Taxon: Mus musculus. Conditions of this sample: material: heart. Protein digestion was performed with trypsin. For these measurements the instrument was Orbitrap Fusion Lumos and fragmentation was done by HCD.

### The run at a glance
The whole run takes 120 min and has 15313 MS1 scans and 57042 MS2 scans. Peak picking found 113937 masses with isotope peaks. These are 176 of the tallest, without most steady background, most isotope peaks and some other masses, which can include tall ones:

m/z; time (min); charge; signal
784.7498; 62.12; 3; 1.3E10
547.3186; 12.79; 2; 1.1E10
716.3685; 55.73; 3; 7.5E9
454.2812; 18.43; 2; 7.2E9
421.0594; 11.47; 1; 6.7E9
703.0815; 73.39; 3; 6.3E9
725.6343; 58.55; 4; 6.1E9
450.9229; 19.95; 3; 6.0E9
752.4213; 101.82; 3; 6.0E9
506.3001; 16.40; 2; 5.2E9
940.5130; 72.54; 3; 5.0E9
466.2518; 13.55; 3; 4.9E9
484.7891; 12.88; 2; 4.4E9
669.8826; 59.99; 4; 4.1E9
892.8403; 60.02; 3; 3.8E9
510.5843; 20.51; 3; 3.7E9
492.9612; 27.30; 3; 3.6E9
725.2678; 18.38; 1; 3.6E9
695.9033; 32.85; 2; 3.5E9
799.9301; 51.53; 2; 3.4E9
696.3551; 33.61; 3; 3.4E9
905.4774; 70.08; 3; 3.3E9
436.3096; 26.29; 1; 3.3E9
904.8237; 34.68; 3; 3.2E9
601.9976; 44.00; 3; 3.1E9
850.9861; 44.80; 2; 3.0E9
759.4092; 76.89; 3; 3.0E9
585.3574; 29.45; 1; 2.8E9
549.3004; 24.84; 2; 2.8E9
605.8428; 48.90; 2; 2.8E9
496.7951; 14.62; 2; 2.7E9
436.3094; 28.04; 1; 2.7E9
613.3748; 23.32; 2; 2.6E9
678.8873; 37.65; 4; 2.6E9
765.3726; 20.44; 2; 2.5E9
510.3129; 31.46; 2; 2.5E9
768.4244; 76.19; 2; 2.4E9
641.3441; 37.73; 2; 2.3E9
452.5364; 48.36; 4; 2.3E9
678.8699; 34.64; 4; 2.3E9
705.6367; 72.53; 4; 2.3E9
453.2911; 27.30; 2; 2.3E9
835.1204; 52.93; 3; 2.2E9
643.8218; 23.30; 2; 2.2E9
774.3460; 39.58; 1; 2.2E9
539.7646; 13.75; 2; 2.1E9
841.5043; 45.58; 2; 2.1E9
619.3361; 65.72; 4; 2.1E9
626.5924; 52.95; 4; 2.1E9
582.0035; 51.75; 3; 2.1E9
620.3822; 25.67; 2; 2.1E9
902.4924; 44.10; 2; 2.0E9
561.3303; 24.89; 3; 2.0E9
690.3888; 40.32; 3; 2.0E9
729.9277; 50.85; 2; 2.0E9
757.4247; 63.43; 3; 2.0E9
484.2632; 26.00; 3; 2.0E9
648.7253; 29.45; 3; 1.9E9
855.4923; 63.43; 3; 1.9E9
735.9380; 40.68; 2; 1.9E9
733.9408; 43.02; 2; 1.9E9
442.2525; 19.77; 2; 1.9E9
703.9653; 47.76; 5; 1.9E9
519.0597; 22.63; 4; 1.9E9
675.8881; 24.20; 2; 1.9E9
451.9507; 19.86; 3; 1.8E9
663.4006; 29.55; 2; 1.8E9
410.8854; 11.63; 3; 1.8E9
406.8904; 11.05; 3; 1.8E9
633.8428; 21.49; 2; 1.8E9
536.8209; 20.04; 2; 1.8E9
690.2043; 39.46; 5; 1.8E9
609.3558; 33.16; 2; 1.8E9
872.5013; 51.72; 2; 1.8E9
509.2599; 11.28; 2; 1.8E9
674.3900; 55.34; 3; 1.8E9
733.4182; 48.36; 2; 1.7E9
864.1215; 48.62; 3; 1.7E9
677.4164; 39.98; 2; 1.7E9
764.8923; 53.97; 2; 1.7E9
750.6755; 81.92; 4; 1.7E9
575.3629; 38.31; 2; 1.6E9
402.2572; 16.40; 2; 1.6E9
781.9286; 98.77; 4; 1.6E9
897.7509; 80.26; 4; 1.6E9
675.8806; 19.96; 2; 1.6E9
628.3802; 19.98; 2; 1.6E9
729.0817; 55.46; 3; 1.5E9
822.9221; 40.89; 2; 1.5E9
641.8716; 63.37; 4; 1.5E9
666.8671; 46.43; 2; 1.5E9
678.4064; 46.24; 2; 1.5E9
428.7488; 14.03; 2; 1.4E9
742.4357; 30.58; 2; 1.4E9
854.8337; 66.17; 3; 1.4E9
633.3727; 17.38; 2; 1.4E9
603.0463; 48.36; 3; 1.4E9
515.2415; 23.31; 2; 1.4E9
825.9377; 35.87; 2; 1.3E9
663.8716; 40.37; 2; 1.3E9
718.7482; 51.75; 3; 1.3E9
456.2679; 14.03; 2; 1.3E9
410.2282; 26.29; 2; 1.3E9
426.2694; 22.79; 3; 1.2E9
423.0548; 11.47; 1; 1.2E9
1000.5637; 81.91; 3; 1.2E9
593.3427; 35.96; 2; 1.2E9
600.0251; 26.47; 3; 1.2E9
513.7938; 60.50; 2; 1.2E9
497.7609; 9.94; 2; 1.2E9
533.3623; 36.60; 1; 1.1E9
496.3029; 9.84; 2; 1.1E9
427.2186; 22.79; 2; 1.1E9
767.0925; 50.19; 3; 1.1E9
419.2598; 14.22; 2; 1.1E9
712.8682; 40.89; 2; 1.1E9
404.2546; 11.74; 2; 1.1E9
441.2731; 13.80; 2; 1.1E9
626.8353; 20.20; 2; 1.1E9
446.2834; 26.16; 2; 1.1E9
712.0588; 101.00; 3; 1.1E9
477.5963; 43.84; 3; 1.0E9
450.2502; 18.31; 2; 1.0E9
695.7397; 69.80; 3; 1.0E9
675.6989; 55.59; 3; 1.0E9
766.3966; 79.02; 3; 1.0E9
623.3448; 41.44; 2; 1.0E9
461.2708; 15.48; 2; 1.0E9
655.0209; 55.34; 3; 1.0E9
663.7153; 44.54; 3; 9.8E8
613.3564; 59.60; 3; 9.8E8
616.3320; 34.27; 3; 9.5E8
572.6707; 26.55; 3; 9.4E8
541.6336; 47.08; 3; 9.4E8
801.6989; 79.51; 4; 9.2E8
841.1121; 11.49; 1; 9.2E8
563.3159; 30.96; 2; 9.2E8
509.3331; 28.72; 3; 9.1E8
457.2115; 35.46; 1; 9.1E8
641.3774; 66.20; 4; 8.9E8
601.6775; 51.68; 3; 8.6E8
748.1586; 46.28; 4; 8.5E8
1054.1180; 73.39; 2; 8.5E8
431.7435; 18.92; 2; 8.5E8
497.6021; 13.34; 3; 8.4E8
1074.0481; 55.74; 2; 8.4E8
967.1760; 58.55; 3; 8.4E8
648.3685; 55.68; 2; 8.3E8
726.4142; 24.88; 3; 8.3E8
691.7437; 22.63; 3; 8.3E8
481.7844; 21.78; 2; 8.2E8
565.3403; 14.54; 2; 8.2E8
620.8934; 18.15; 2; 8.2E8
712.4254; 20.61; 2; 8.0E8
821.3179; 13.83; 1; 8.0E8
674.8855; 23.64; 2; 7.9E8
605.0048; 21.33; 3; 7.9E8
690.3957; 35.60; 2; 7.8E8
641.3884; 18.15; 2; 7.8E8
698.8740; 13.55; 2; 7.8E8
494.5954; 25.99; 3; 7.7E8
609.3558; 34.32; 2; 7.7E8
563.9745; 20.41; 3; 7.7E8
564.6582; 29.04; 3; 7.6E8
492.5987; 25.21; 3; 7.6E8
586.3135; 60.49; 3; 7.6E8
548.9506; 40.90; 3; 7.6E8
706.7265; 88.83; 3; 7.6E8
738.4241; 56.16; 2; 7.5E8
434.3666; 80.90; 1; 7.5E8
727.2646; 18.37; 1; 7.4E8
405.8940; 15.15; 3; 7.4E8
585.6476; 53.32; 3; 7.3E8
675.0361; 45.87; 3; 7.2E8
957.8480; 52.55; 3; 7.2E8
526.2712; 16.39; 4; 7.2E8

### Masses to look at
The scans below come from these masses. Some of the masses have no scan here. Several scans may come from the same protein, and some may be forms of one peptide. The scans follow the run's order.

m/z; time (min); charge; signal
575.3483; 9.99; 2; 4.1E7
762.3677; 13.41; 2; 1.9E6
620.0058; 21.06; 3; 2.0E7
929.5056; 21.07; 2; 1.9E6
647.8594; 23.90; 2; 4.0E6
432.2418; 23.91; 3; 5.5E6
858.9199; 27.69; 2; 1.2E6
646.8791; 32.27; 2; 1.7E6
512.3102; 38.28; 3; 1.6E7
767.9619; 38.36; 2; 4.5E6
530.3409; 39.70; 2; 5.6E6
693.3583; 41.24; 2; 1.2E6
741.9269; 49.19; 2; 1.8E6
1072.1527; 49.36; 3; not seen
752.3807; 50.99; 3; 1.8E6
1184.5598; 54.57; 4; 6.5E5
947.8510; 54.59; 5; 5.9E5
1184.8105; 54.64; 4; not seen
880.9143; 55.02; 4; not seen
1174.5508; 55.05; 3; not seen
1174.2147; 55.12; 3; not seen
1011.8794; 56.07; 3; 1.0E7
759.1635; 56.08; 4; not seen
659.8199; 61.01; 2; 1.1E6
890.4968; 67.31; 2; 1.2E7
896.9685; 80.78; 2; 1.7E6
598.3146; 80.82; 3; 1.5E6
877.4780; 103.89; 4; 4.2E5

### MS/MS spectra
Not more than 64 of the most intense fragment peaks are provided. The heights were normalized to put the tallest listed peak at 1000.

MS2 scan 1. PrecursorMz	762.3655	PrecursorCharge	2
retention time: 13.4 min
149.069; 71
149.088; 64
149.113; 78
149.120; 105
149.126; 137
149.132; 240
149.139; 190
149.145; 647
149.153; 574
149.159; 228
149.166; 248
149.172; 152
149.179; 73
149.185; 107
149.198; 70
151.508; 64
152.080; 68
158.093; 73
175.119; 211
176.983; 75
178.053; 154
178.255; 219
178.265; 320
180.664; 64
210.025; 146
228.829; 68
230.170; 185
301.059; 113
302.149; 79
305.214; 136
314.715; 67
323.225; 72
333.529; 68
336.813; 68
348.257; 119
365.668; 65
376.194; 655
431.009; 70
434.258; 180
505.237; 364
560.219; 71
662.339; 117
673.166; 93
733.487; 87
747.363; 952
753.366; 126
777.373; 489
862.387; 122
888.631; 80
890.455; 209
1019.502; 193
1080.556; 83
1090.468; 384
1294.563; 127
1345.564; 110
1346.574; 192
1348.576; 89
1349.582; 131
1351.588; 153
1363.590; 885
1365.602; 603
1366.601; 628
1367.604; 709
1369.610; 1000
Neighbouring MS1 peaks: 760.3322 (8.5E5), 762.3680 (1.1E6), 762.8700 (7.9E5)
Best hit: [+304.2071]-ENNDIEEGGSR (firm, 99%)
Fragment annotation: 158.093 y1-NH3; 175.119 y1; 302.149 y3-NH3; 305.214 tag ion; 365.668 y7-NH3++; 376.194 y4; 434.258 b1; 505.237 y5; 662.339 b3; 747.363 y7; 753.366 parent-H2O++; 777.373 b4; 862.387 y8; 890.455 b5; 1019.502 b6; 1090.468 y10

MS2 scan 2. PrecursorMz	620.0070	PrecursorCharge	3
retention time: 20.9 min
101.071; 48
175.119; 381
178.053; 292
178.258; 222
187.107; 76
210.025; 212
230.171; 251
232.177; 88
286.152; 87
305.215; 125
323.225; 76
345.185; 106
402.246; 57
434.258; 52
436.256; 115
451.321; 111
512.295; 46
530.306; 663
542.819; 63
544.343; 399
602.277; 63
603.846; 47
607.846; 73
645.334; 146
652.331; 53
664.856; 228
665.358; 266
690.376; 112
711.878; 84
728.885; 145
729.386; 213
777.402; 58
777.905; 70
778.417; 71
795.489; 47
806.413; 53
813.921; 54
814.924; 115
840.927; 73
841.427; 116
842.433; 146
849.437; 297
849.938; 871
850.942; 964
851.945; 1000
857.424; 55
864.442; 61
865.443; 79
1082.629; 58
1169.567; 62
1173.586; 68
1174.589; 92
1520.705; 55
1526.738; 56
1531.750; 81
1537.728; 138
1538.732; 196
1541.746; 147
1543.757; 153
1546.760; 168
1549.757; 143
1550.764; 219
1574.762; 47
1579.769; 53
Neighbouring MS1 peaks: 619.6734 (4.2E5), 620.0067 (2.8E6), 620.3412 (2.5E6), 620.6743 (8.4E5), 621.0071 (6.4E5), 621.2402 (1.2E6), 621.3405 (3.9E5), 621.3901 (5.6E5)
Best hit: [+304.2071]-MSEK[+304.2071]EDQVQR (firm, 99%)
Fragment annotation: 101.071 immonium Q; 175.119 y1; 286.152 y2-NH3; 305.215 tag ion; 402.246 y3; 436.256 b1; 512.295 y4-H2O; 530.306 y4; 542.819 b4++; 603.846 y7++; 645.334 y5; 652.331 b3; 664.856 b6++; 665.358 b6++ iso1; 711.878 y9++; 728.885 b7++; 729.386 b7++ iso1; 778.417 b8++

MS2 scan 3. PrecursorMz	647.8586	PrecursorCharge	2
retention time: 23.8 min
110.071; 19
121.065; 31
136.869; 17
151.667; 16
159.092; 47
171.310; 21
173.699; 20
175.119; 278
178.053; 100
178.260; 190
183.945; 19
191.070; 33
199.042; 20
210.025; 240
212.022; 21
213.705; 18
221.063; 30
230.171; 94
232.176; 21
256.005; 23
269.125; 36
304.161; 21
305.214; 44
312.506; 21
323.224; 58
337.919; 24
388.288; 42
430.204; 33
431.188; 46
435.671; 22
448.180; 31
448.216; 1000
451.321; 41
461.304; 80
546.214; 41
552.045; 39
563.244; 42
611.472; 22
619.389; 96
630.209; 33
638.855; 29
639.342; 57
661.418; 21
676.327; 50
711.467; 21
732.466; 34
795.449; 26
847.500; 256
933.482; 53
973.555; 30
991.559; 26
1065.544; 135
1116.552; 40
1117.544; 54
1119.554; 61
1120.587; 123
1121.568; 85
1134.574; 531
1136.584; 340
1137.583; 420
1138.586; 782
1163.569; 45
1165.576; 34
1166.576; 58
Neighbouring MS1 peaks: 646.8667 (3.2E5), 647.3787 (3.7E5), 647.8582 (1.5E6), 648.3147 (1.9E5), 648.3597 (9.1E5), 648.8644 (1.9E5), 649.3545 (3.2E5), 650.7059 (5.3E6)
Best hit: WK[+304.2071]IDGSER (good, 95%)
Fragment annotation: 159.092 immonium W; 175.119 y1; 304.161 y2; 305.214 tag ion; 430.204 y4-H2O; 431.188 y4-NH3; 448.216 y4; 546.214 y5-NH3; 563.244 y5; 619.389 b2; 638.855 parent-H2O++; 639.342 parent-NH3++; 661.418 int(K[+304.2071]ID); 676.327 y6; 847.500 b4; 991.559 b6; 1120.587 b7

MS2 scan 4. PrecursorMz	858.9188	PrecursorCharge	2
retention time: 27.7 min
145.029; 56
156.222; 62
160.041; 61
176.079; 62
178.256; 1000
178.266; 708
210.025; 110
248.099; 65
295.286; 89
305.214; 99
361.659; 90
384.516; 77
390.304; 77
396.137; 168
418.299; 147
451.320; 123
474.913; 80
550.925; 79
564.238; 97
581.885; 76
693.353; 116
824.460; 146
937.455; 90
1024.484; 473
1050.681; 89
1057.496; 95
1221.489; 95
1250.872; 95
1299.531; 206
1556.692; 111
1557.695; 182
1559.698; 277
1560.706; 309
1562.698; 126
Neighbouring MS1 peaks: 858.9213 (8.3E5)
Best hit: [+304.2071]-LC[+57.0215]DSYNTAQAGGR (good, 90%)
Fragment annotation: 305.214 tag ion; 390.304 a1; 418.299 b1; 693.353 b3; 937.455 y9; 1024.484 y10; 1057.496 b6; 1299.531 y12

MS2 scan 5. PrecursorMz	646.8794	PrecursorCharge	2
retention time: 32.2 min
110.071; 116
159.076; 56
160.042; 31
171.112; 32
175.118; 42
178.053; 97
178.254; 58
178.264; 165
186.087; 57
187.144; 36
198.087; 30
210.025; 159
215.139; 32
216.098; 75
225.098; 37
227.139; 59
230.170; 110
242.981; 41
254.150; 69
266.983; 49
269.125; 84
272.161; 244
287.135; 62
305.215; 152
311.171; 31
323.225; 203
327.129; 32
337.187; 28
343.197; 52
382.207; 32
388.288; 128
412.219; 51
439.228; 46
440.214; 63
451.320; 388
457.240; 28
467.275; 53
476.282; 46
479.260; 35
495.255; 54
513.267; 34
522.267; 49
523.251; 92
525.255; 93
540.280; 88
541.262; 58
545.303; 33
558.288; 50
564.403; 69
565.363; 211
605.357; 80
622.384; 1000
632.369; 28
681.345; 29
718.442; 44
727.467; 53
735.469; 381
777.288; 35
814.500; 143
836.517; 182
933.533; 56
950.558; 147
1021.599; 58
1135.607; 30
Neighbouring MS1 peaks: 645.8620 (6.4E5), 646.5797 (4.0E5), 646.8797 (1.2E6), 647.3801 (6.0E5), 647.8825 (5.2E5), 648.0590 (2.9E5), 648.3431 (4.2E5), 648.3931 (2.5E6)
Best hit: TGIANTLGNK[+304.2071] (firm, 99%)
Fragment annotation: 159.076 b2; 171.112 int(GI); 186.087 int(AN); 187.144 int(TL-CO); 198.087 int(NT-H2O); 215.139 int(TL); 216.098 int(NT); 254.150 b3-H2O; 269.125 int(ANT-H2O); 272.161 b3; 287.135 int(ANT); 305.215 tag ion; 343.197 b4; 439.228 b5-H2O; 440.214 b5-NH3; 451.320 y1; 457.240 b5; 467.275 y6-NH3++; 540.280 b6-H2O; 541.262 b6-NH3; 558.288 b6; 565.363 y2; 605.357 y3-NH3; 622.384 y3; 718.442 y4-NH3; 735.469 y4; 836.517 y5; 933.533 y6-NH3; 950.558 y6; 1021.599 y7

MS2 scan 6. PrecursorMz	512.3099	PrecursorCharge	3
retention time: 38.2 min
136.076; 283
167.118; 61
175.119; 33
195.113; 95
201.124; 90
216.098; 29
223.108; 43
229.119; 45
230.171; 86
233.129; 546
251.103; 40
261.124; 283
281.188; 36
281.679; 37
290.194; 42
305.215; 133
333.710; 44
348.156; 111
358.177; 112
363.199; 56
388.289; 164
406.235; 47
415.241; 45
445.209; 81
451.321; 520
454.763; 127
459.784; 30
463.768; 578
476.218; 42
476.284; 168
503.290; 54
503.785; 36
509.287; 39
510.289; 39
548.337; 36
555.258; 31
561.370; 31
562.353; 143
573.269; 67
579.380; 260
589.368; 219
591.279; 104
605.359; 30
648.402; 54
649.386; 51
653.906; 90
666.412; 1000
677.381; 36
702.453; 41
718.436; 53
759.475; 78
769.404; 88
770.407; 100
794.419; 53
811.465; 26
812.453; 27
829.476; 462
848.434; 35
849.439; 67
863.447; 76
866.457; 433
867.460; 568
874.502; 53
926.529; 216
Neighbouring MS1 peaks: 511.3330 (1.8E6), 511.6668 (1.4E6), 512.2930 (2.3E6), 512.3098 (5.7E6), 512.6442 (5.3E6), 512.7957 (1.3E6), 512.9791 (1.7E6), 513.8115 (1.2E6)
Best hit: VEK[+304.2071]DGLILTSR (good, 90%)
Fragment annotation: 175.119 y1; 201.124 a2; 229.119 b2; 305.215 tag ion; 363.199 y3; 476.284 y4; 589.368 y5; 653.906 y9++; 702.453 y6; 759.475 y7; 874.502 y8

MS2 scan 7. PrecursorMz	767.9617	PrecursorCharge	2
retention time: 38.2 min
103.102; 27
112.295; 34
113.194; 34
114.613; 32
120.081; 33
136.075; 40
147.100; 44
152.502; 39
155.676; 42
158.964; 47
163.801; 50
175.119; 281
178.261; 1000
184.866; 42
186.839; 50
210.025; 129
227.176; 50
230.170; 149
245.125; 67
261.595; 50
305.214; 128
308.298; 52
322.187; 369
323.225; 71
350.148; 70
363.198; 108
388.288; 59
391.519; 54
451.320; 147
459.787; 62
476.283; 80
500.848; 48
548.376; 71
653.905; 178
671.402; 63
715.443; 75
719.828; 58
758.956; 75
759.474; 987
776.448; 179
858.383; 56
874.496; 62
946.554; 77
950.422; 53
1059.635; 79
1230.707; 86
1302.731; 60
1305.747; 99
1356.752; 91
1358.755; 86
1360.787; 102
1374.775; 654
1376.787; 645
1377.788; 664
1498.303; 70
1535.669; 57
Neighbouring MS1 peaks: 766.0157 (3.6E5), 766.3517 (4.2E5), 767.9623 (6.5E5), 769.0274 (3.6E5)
The same neutral mass as scan 6, at another charge and at about the same time. Shared peaks include scan 6's y1, y3, y4, y7, y8 and y9++.
Best hit: VEK[+304.2071]DGLILTSR (firm, 99%)
Fragment annotation: 175.119 y1; 245.125 y2-NH3; 305.214 tag ion; 363.198 y3; 476.283 y4; 653.905 y9++; 758.956 parent-H2O++; 759.474 y7; 776.448 b4; 874.496 y8; 946.554 b6; 1059.635 b7; 1360.787 b10

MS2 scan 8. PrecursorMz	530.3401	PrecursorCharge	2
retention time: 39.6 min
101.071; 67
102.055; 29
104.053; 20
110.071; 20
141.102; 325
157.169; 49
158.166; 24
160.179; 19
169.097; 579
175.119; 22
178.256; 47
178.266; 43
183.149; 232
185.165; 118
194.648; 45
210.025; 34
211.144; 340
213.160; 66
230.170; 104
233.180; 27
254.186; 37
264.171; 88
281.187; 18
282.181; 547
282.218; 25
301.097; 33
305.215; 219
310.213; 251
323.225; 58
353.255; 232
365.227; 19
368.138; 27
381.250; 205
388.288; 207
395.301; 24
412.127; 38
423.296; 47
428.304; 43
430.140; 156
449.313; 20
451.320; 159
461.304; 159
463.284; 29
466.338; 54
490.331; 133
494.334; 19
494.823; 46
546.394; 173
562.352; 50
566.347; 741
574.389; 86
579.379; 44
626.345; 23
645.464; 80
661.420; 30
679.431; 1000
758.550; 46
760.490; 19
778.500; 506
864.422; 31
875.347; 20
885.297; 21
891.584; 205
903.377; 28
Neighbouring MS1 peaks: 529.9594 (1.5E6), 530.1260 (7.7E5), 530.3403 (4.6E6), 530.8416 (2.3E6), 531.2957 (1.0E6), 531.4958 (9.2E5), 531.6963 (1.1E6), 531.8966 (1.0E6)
Best hit: APLVLK[+304.2071]D (firm, 98%)
Fragment annotation: 141.102 a2; 169.097 b2; 183.149 int(PL-CO); 185.165 int(LV-CO); 211.144 int(PL); 213.160 int(LV); 254.186 a3; 264.171 b3-H2O; 282.181 b3; 305.215 tag ion; 310.213 int(PLV); 353.255 a4; 381.250 b4; 423.296 int(PLVL); 466.338 a5; 494.334 b5; 494.823 y6++; 546.394 int(LK[+304.2071]); 566.347 y2; 645.464 int(VLK[+304.2071]); 661.420 y3-H2O; 679.431 y3; 758.550 int(LVLK[+304.2071]); 760.490 y4-H2O; 778.500 y4; 891.584 y5

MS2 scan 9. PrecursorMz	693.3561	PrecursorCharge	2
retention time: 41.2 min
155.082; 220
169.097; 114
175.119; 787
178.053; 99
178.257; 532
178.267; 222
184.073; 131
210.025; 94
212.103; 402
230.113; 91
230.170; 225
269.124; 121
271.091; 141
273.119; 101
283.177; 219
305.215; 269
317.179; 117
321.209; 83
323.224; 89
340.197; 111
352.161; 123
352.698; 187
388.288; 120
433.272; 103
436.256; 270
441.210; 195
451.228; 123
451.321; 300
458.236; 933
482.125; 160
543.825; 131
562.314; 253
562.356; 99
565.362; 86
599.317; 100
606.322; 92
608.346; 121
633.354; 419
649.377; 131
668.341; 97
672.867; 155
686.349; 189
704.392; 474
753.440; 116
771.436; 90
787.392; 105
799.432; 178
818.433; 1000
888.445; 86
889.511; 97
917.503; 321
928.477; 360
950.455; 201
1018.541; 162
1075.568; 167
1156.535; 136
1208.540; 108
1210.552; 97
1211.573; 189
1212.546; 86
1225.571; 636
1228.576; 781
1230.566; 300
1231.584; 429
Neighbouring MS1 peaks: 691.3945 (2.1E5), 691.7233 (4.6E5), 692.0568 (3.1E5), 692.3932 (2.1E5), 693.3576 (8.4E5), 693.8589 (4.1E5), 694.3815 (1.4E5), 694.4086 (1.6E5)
Best hit: [+304.2071]-MYSIEPADR (firm, 99%)
Fragment annotation: 175.119 y1; 273.119 y2-NH3; 305.215 tag ion; 436.256 b1; 441.210 y4-NH3; 458.236 y4; 599.317 b2; 668.341 b3-H2O; 686.349 b3; 771.436 a4; 787.392 y7; 799.432 b4; 928.477 b5; 950.455 y8

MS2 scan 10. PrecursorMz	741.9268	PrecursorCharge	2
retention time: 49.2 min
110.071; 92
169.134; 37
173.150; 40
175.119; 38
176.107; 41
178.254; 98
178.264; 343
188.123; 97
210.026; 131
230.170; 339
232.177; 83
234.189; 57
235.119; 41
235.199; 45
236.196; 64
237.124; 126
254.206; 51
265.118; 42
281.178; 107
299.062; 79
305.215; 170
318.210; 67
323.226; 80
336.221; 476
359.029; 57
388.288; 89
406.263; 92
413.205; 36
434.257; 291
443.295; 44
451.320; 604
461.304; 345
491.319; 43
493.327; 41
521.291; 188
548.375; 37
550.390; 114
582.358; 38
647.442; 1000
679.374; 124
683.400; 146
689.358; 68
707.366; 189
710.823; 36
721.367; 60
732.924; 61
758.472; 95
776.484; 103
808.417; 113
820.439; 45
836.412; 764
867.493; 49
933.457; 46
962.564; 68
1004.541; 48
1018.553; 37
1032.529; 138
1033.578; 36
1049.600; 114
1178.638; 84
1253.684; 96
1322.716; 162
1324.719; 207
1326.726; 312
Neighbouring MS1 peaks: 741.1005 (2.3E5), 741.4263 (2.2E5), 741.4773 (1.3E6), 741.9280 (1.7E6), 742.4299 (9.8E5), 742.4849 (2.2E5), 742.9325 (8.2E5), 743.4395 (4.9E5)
Best hit: [+304.2071]-ESWEPVK[+304.2071] (firm, 99%)
Fragment annotation: 305.215 tag ion; 406.263 a1; 434.257 b1; 451.320 y1; 521.291 b2; 550.390 y2; 647.442 y3; 679.374 a3; 689.358 b3-H2O; 707.366 b3; 732.924 parent-H2O++; 758.472 y4-H2O; 776.484 y4; 808.417 a4; 836.412 b4; 933.457 b5; 962.564 y5; 1004.541 a6; 1032.529 b6; 1049.600 y6

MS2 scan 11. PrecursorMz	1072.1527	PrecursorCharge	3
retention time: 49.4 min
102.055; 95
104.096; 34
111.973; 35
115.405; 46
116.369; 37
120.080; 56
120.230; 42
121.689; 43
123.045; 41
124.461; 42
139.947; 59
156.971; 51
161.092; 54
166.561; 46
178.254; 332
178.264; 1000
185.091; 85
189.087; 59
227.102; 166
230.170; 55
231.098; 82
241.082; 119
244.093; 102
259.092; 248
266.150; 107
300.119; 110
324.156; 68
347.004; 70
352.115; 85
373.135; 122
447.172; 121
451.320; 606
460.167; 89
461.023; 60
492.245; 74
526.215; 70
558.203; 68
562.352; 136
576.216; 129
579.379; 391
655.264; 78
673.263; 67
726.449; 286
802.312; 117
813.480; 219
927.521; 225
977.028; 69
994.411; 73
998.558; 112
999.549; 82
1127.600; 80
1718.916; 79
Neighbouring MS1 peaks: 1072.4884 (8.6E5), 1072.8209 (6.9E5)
Best hit: TSEEEPEPSVSENEEVDAEEANSFQK[+304.2071] (good, 90%)
Fragment annotation: 102.055 immonium E; 120.080 immonium F; 161.092 a2; 185.091 int(PS); 189.087 b2; 227.102 int(EP); 231.098 int(EE-CO); 241.082 int(EE-H2O); 244.093 int(EN); 259.092 int(EE); 300.119 b3-H2O; 324.156 int(PEP); 373.135 int(ENE); 447.172 b4; 451.320 y1; 460.167 int(SENE); 558.203 b5-H2O; 562.352 y2-NH3; 576.216 b5; 579.379 y2; 673.263 b6; 726.449 y3; 802.312 b7; 813.480 y4; 927.521 y5; 998.558 y6; 1127.600 y7

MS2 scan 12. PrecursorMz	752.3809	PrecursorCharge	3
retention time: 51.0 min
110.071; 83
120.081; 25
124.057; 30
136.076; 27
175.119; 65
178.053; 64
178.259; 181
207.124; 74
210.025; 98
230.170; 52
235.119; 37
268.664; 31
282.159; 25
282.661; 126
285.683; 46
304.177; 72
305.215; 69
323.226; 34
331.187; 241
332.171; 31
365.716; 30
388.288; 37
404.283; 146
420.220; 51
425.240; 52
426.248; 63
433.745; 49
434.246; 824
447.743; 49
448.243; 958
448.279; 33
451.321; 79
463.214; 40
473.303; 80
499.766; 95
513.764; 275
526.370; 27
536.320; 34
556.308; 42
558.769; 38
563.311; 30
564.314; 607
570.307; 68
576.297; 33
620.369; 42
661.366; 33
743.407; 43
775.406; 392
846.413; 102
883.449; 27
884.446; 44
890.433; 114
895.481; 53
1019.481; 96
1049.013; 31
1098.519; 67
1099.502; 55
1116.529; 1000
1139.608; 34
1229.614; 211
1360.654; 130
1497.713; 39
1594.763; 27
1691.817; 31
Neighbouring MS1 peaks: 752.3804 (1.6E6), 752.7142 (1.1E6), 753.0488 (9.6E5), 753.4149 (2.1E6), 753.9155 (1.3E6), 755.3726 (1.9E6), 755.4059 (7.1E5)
Best hit: [+304.2071]-VC[+57.0215]PPHMLPEDGANLSSAR (firm, 99%)
Fragment annotation: 110.071 immonium H; 175.119 y1; 207.124 int(PH-CO); 235.119 int(PH); 305.215 tag ion; 332.171 int(PPH); 404.283 b1; 420.220 y4; 448.243 b5++; 463.214 int(PPHM); 513.764 b6++; 536.320 a2; 558.769 y11++; 564.314 b2; 570.307 b7++; 576.297 int(PPHML); 661.366 b3; 775.406 y8; 846.413 y16++; 890.433 y9; 895.481 b5; 1019.481 y10; 1098.519 y11-H2O; 1099.502 y11-NH3; 1116.529 y11; 1139.608 b7; 1229.614 y12; 1360.654 y13; 1497.713 y14; 1594.763 y15; 1691.817 y16

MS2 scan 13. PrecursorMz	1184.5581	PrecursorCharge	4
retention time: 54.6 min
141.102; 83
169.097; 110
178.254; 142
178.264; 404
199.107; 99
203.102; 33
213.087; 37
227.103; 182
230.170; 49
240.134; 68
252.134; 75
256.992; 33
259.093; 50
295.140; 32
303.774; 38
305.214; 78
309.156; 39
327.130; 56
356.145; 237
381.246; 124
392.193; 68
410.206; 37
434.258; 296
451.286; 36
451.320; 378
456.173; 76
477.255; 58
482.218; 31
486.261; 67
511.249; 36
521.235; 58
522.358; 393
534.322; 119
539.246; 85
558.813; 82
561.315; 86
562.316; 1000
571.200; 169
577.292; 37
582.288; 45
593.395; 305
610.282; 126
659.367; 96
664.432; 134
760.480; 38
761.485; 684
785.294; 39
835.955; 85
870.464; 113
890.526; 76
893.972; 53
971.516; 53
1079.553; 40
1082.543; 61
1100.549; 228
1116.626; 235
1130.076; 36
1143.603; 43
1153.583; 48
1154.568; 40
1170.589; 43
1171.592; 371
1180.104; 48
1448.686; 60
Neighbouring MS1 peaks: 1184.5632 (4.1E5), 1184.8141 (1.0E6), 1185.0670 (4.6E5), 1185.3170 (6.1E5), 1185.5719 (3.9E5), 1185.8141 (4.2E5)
Best hit: [+304.2071]-EQPPNTEAPDNEDVDYEETTEEIDREPTAPEEPAAAK[+304.2071] (good, 90%)
Fragment annotation: 141.102 int(AP-CO); 169.097 int(AP); 199.107 int(PT); 203.102 int(TT); 213.087 int(PD); 227.103 int(EP); 240.134 int(PAA); 259.093 int(EE); 305.214 tag ion; 309.156 int(PPN); 327.130 int(PDN); 356.145 int(PEE); 381.246 y5++; 410.206 int(PPNT); 434.258 b1; 451.320 y1; 456.173 int(PDNE); 522.358 y2; 534.322 a2; 539.246 int(PPNTE); 558.813 y8++; 562.316 b2; 571.200 int(PDNED); 593.395 y3; 610.282 int(PPNTEA); 659.367 b3; 664.432 y4; 761.485 y5; 835.955 y13++; 870.464 b5; 890.526 y6; 971.516 b6; 1082.543 b7-H2O; 1100.549 b7; 1116.626 y8; 1143.603 a8; 1153.583 b8-H2O; 1154.568 b8-NH3; 1171.592 b8; 1180.104 y19++

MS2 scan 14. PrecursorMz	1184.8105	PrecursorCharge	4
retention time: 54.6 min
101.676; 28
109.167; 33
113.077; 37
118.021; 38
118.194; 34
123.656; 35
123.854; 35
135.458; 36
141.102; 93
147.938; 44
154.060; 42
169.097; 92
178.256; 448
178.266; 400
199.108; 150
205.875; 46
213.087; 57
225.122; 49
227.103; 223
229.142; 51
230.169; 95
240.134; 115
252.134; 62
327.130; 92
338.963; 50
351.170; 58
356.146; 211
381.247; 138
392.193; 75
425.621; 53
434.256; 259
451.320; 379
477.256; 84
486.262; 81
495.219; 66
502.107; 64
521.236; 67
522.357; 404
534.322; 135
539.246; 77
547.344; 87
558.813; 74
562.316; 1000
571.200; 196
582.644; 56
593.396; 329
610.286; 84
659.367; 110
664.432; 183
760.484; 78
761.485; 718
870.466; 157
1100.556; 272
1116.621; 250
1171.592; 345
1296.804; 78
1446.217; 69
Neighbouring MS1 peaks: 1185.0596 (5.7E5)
Best hit: [+304.2071]-EQPPNTEAPDNEDVDYEETTEEIDREPTAPEEPAAAK[+304.2071] via the M+1 peak (fair, 75%) or [+304.2071]-EQPPNTEAPDN[+0.9840]EDVDYEETTEEIDREPTAPEEPAAAK[+304.2071] (speculative, 15%)
Either deamidation, or the instrument picked a heavier isotope.
Fragment annotation for the leading candidate: 141.102 int(AP-CO); 169.097 int(AP); 199.108 int(PT); 213.087 int(PD); 227.103 int(EP); 240.134 int(PAA); 327.130 int(PDN); 356.146 int(PEE); 381.247 y5++; 434.256 b1; 451.320 y1; 522.357 y2; 534.322 a2; 539.246 int(PPNTE); 558.813 y8++; 562.316 b2; 571.200 int(PDNED); 593.396 y3; 610.286 int(PPNTEA); 659.367 b3; 664.432 y4; 761.485 y5; 870.466 b5; 1100.556 b7; 1116.621 y8; 1171.592 b8

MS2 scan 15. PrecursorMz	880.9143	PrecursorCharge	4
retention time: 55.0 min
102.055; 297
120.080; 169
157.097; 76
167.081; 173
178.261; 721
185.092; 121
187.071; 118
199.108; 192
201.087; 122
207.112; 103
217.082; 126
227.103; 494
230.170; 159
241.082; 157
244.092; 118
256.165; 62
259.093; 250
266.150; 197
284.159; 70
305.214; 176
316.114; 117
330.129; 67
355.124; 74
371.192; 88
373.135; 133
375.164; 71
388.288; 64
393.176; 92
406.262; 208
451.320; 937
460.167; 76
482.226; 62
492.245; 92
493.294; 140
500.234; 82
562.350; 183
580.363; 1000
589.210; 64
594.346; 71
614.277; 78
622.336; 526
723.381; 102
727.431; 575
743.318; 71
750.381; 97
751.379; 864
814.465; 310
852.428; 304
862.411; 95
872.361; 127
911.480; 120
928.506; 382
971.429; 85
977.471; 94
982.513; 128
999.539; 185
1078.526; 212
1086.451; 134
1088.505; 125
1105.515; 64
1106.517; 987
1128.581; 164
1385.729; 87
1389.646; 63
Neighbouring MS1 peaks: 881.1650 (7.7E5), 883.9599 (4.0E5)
Best hit: [+304.2071]-TSEEEPEPSVSENEEVDAEEANSFQ[+0.9840]K[+304.2071] via the M+1 peak (good, 90%)
Fragment annotation: 102.055 immonium E; 120.080 immonium F; 157.097 int(PS-CO); 167.081 int(PS-H2O); 185.092 int(PS); 187.071 int(DA); 199.108 int(EP-CO); 201.087 int(AE); 217.082 int(SE); 227.103 int(EP); 241.082 int(EE-H2O); 244.092 int(EN); 259.093 int(EE); 266.150 int(PSV-H2O); 284.159 int(PSV); 305.214 tag ion; 316.114 int(DAE); 330.129 int(AEE); 355.124 int(ENE-H2O); 371.192 int(PSVS); 373.135 int(ENE); 406.262 b1; 451.320 y1; 460.167 int(SENE); 493.294 b2; 500.234 int(PSVSE); 562.350 y2-H2O; 580.363 y2; 594.346 a3; 614.277 int(PSVSEN); 622.336 b3; 723.381 a4; 727.431 y3; 751.379 b4; 814.465 y4; 862.411 b5-H2O; 911.480 y5-NH3; 928.506 y5; 977.471 b6; 982.513 y6-NH3; 999.539 y6; 1078.526 a7; 1088.505 b7-H2O; 1106.517 b7; 1128.581 y7

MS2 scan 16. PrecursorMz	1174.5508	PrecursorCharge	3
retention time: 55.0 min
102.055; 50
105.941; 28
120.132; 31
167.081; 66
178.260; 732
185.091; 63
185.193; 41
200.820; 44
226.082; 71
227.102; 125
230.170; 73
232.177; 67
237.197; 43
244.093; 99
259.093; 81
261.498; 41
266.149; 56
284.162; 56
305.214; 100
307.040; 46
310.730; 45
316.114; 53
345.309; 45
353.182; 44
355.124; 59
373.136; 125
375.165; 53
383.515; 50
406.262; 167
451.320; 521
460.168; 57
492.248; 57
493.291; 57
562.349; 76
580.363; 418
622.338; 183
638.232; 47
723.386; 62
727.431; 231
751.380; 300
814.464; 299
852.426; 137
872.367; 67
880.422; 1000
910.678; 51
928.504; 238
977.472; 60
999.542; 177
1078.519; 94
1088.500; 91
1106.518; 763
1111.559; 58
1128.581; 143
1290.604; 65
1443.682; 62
Best hit: [+304.2071]-TSEEEPEPSVSENEEVDAEEANSFQ[+0.9840]K[+304.2071] via the M+2 peak (good, 90%)
Fragment annotation: 102.055 immonium E; 167.081 int(PS-H2O); 185.091 int(PS); 226.082 int(EN-H2O); 227.102 int(EP); 244.093 int(EN); 259.093 int(EE); 266.149 int(PSV-H2O); 284.162 int(PSV); 305.214 tag ion; 316.114 int(DAE); 355.124 int(ENE-H2O); 373.136 int(ENE); 406.262 b1; 451.320 y1; 460.168 int(SENE); 493.291 b2; 562.349 y2-H2O; 580.363 y2; 622.338 b3; 723.386 a4; 727.431 y3; 751.380 b4; 814.464 y4; 852.426 a5; 880.422 b5; 928.504 y5; 977.472 b6; 999.542 y6; 1078.519 a7; 1088.500 b7-H2O; 1106.518 b7; 1111.559 y7-NH3; 1128.581 y7; 1290.604 b9; 1443.682 y10

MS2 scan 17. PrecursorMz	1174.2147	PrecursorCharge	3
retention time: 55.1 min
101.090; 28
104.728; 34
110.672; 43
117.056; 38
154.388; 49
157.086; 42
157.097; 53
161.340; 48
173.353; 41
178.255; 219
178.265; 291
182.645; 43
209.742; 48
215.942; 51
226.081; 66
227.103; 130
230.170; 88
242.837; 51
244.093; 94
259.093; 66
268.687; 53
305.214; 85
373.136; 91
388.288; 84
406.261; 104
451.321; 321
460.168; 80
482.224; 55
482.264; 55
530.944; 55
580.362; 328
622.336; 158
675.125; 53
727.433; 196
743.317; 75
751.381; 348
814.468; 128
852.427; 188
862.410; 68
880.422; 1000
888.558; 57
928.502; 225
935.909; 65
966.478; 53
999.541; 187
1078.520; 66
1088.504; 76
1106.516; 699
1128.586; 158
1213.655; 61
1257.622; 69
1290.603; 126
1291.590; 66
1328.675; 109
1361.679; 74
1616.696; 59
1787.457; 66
Best hit: [+304.2071]-TSEEEPEPSVSENEEVDAEEANSFQ[+0.9840]K[+304.2071] via the M+1 peak (good, 90%)
Fragment annotation: 226.081 int(EN-H2O); 227.103 int(EP); 244.093 int(EN); 259.093 int(EE); 305.214 tag ion; 373.136 int(ENE); 406.261 b1; 451.321 y1; 460.168 int(SENE); 580.362 y2; 622.336 b3; 727.433 y3; 751.381 b4; 814.468 y4; 852.427 a5; 862.410 b5-H2O; 880.422 b5; 928.502 y5; 999.541 y6; 1078.520 a7; 1088.504 b7-H2O; 1106.516 b7; 1128.586 y7; 1257.622 y8; 1290.603 b9; 1328.675 y9

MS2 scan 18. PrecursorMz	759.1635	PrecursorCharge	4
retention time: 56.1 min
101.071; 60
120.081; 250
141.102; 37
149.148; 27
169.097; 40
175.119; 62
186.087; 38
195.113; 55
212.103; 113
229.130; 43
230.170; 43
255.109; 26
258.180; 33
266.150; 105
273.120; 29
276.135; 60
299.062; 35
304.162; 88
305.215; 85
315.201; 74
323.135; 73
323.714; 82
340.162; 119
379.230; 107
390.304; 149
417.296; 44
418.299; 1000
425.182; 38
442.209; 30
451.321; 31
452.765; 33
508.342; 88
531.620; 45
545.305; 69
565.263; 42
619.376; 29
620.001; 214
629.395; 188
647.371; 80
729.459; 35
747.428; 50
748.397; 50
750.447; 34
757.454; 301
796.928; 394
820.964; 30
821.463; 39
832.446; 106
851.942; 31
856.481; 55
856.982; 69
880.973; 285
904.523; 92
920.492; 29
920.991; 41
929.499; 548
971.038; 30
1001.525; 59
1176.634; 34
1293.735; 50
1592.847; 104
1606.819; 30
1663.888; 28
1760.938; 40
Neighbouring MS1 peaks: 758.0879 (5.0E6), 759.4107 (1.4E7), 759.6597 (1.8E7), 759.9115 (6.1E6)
Best hit: [+304.2071]-IPNQFQGSPPAPSDESVK[+304.2071]IEER (firm, 99%)
Fragment annotation: 101.071 immonium Q; 120.081 immonium F; 141.102 int(PA-CO); 169.097 int(PA); 175.119 y1; 186.087 int(QG); 195.113 int(PP); 212.103 int(PN); 255.109 int(QGS-H2O); 266.150 int(PPA); 273.120 int(QGS); 276.135 int(QF); 304.162 y2; 305.215 tag ion; 340.162 int(PNQ); 390.304 a1; 418.299 b1; 531.620 y11+++; 565.263 int(PPAPSD); 620.001 y14+++; 629.395 b3; 647.371 y8++; 729.459 a4; 748.397 y10++; 757.454 b4; 796.928 y11++; 832.446 y12++; 880.973 y13++; 904.523 b5; 920.492 y14-H2O++; 920.991 y14-NH3++; 929.499 y14++; 1001.525 y16++; 1176.634 b8; 1293.735 y8; 1592.847 y11; 1663.888 y12; 1760.938 y13

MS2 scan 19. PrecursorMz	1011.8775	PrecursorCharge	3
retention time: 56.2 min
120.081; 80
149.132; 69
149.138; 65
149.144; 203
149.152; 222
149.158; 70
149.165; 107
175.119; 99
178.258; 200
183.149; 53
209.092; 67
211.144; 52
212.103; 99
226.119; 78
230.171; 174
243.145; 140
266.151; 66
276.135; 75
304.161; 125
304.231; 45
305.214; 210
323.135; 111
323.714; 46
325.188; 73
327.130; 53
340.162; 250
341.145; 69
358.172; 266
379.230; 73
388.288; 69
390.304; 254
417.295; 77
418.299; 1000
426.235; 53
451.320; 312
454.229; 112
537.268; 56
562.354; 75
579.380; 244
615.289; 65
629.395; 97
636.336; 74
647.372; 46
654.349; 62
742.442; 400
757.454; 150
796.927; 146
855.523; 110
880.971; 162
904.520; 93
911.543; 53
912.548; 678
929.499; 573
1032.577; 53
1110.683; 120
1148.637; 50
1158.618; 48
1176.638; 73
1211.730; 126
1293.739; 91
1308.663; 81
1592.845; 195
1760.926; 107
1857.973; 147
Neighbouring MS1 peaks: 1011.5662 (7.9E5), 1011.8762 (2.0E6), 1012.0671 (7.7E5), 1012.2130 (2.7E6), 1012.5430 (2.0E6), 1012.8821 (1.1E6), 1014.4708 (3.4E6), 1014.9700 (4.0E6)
Same neutral mass as scan 18, at another charge and at about the same time. Shared peaks include scan 18's y2, y8, y8++, y11, y11++, y13, y13++ and y14++.
Best hit: [+304.2071]-IPNQFQGSPPAPSDESVK[+304.2071]IEER (firm, 99%)
Fragment annotation: 120.081 immonium F; 175.119 y1; 266.151 int(PPA); 304.161 y2; 305.214 tag ion; 340.162 int(PNQ); 390.304 a1; 418.299 b1; 615.289 int(PNQFQ); 629.395 b3; 647.372 y8++; 757.454 b4; 796.927 y11++; 880.971 y13++; 904.520 b5; 929.499 y14++; 1032.577 b6; 1148.637 a8; 1158.618 b8-H2O; 1176.638 b8; 1293.739 y8; 1308.663 y21++; 1592.845 y11; 1760.926 y13; 1857.973 y14

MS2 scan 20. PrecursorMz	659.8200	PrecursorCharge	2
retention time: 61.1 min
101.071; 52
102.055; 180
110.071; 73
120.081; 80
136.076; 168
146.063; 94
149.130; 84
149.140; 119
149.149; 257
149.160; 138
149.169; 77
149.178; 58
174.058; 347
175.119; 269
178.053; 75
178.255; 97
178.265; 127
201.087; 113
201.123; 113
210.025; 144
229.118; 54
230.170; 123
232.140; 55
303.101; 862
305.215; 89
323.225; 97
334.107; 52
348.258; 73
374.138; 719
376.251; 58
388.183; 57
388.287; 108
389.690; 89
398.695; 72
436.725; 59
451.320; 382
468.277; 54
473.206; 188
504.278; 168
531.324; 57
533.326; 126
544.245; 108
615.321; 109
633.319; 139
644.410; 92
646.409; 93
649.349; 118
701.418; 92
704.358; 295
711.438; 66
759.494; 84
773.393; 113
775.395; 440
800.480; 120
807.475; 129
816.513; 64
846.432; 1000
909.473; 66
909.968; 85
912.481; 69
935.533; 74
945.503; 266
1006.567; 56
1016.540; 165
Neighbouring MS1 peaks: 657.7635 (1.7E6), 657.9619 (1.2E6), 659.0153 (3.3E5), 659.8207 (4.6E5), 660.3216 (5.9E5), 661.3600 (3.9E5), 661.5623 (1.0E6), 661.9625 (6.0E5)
Best hit: [+42.0106]-MEAVAAAEVTER (firm, 99%)
Fragment annotation: 102.055 immonium E; 146.063 a1; 174.058 b1; 175.119 y1; 201.087 int(EA); 201.123 int(VT); 229.118 int(EV); 303.101 b2; 374.138 b3; 388.183 y3-NH3; 473.206 b4; 504.278 y4; 544.245 b5; 633.319 y5; 704.358 y6; 775.395 y7; 846.432 y8; 945.503 y9; 1016.540 y10

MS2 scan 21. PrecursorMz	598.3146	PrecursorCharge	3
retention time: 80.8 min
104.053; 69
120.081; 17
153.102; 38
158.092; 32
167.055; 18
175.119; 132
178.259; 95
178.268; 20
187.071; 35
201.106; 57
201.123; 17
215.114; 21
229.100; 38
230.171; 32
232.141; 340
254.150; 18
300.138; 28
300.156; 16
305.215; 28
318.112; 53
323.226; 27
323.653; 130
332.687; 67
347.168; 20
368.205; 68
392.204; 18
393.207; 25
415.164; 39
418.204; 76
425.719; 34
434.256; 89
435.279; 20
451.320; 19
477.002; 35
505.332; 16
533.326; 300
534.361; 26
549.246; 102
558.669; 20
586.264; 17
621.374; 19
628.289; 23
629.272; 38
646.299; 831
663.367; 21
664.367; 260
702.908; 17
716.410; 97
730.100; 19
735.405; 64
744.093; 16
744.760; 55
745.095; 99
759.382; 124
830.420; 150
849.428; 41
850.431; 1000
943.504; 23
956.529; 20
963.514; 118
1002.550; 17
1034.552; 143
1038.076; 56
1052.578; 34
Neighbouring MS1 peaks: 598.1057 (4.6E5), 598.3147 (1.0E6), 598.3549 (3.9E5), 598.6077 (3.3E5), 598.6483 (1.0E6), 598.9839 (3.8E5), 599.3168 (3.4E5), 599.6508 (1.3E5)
Best hit: [+304.2071]-EVMADLALPMADGR (firm, 99%)
Fragment annotation: 104.053 immonium M; 158.092 y1-NH3; 175.119 y1; 187.071 int(AD); 201.106 int(PM-CO); 215.114 y2-NH3; 229.100 int(PM); 232.141 y2; 300.138 int(PMA); 300.156 int(ADL); 305.215 tag ion; 318.112 int(MAD); 323.653 y6++; 347.168 y3; 415.164 int(PMAD); 418.204 y4; 434.256 b1; 505.332 a2; 533.326 b2; 549.246 y5; 628.289 y6-H2O; 629.272 y6-NH3; 646.299 y6; 664.367 b3; 735.405 b4; 759.382 y7; 830.420 y8; 850.431 b5; 943.504 y9; 963.514 b6; 1034.552 b7

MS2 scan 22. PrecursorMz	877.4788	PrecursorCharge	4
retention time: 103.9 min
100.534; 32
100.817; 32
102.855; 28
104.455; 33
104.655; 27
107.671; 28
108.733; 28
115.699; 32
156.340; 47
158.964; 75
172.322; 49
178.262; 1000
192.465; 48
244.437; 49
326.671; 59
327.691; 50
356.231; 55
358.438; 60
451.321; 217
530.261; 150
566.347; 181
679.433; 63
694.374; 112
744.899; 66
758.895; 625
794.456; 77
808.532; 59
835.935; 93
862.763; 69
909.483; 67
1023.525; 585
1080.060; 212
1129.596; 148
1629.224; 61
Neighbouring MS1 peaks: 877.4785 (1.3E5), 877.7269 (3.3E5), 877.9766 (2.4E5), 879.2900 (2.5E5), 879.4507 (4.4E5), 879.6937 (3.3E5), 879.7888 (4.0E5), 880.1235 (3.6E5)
Best hit: [+304.2071]-TDMESSK[+304.2071]EPGLFDLVIINDDLDK[+304.2071] (firm, 99%)
Fragment annotation: 451.321 y1; 530.261 int(PGLFD); 566.347 y2; 679.433 y3; 694.374 b7++; 758.895 b8++; 794.456 y4; 835.935 b10++; 909.483 y5; 1023.525 y6; 1080.060 b14++; 1129.596 b15++

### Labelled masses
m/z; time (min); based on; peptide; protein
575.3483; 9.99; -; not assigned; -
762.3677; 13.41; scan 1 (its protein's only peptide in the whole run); [+304.2071]-ENNDIEEGGSR; Optn (rests on one peptide)
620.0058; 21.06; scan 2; [+304.2071]-MSEK[+304.2071]EDQVQR; Txlnb
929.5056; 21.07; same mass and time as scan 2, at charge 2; [+304.2071]-MSEK[+304.2071]EDQVQR; Txlnb
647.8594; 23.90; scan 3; WK[+304.2071]IDGSER; Igkc
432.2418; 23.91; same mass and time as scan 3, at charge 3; WK[+304.2071]IDGSER; Igkc
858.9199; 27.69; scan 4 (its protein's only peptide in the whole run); [+304.2071]-LC[+57.0215]DSYNTAQAGGR; Rchy1 (rests on one peptide)
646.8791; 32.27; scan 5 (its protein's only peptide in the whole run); TGIANTLGNK[+304.2071]; Inppl1 (or a close relative) (rests on one peptide)
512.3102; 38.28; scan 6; VEK[+304.2071]DGLILTSR; Park7
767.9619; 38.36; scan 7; VEK[+304.2071]DGLILTSR; Park7
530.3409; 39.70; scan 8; APLVLK[+304.2071]D; Park7
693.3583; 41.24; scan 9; [+304.2071]-MYSIEPADR; Uba6
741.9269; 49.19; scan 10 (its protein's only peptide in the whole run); [+304.2071]-ESWEPVK[+304.2071]; Cadps (or a close relative) (rests on one peptide)
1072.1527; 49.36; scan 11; TSEEEPEPSVSENEEVDAEEANSFQK[+304.2071]; Txlnb
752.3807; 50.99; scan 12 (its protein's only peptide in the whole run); [+304.2071]-VC[+57.0215]PPHMLPEDGANLSSAR; Mff (rests on one peptide)
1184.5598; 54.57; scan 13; [+304.2071]-EQPPNTEAPDNEDVDYEETTEEIDREPTAPEEPAAAK[+304.2071]; Txlnb
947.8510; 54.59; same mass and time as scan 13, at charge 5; [+304.2071]-EQPPNTEAPDNEDVDYEETTEEIDREPTAPEEPAAAK[+304.2071]; Txlnb
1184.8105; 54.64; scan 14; [+304.2071]-EQPPNTEAPDNEDVDYEETTEEIDREPTAPEEPAAAK[+304.2071] via the M+1 peak (uncertain); Txlnb
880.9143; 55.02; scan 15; [+304.2071]-TSEEEPEPSVSENEEVDAEEANSFQ[+0.9840]K[+304.2071] via the M+1 peak; Txlnb
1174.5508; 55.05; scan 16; [+304.2071]-TSEEEPEPSVSENEEVDAEEANSFQ[+0.9840]K[+304.2071] via the M+2 peak; Txlnb
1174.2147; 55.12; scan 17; [+304.2071]-TSEEEPEPSVSENEEVDAEEANSFQ[+0.9840]K[+304.2071] via the M+1 peak; Txlnb
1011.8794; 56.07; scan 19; [+304.2071]-IPNQFQGSPPAPSDESVK[+304.2071]IEER; Hebp1
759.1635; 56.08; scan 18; [+304.2071]-IPNQFQGSPPAPSDESVK[+304.2071]IEER; Hebp1
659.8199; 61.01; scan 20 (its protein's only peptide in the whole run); [+42.0106]-MEAVAAAEVTER; Ccdc97 (rests on one peptide)
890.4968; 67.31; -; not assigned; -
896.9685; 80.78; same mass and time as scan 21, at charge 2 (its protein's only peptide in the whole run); [+304.2071]-EVMADLALPMADGR; Ptgis (rests on one peptide)
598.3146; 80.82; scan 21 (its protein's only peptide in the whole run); [+304.2071]-EVMADLALPMADGR; Ptgis (rests on one peptide)
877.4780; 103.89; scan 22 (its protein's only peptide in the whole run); [+304.2071]-TDMESSK[+304.2071]EPGLFDLVIINDDLDK[+304.2071]; Guk1 (rests on one peptide)

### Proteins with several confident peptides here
- Scans 2, 11, 13, 14, 15, 16 and 17: 3 peptides of Beta-taxilin (Txlnb, Q8VBT1). These scans cover residues 90-126 and 466-501 of its 685 residues.
- Scans 6, 7 and 8: 2 peptides of Parkinson disease protein 7 homolog (Park7, Q99LX0). These scans cover residues 146-156 and 183-189 of its 189 residues.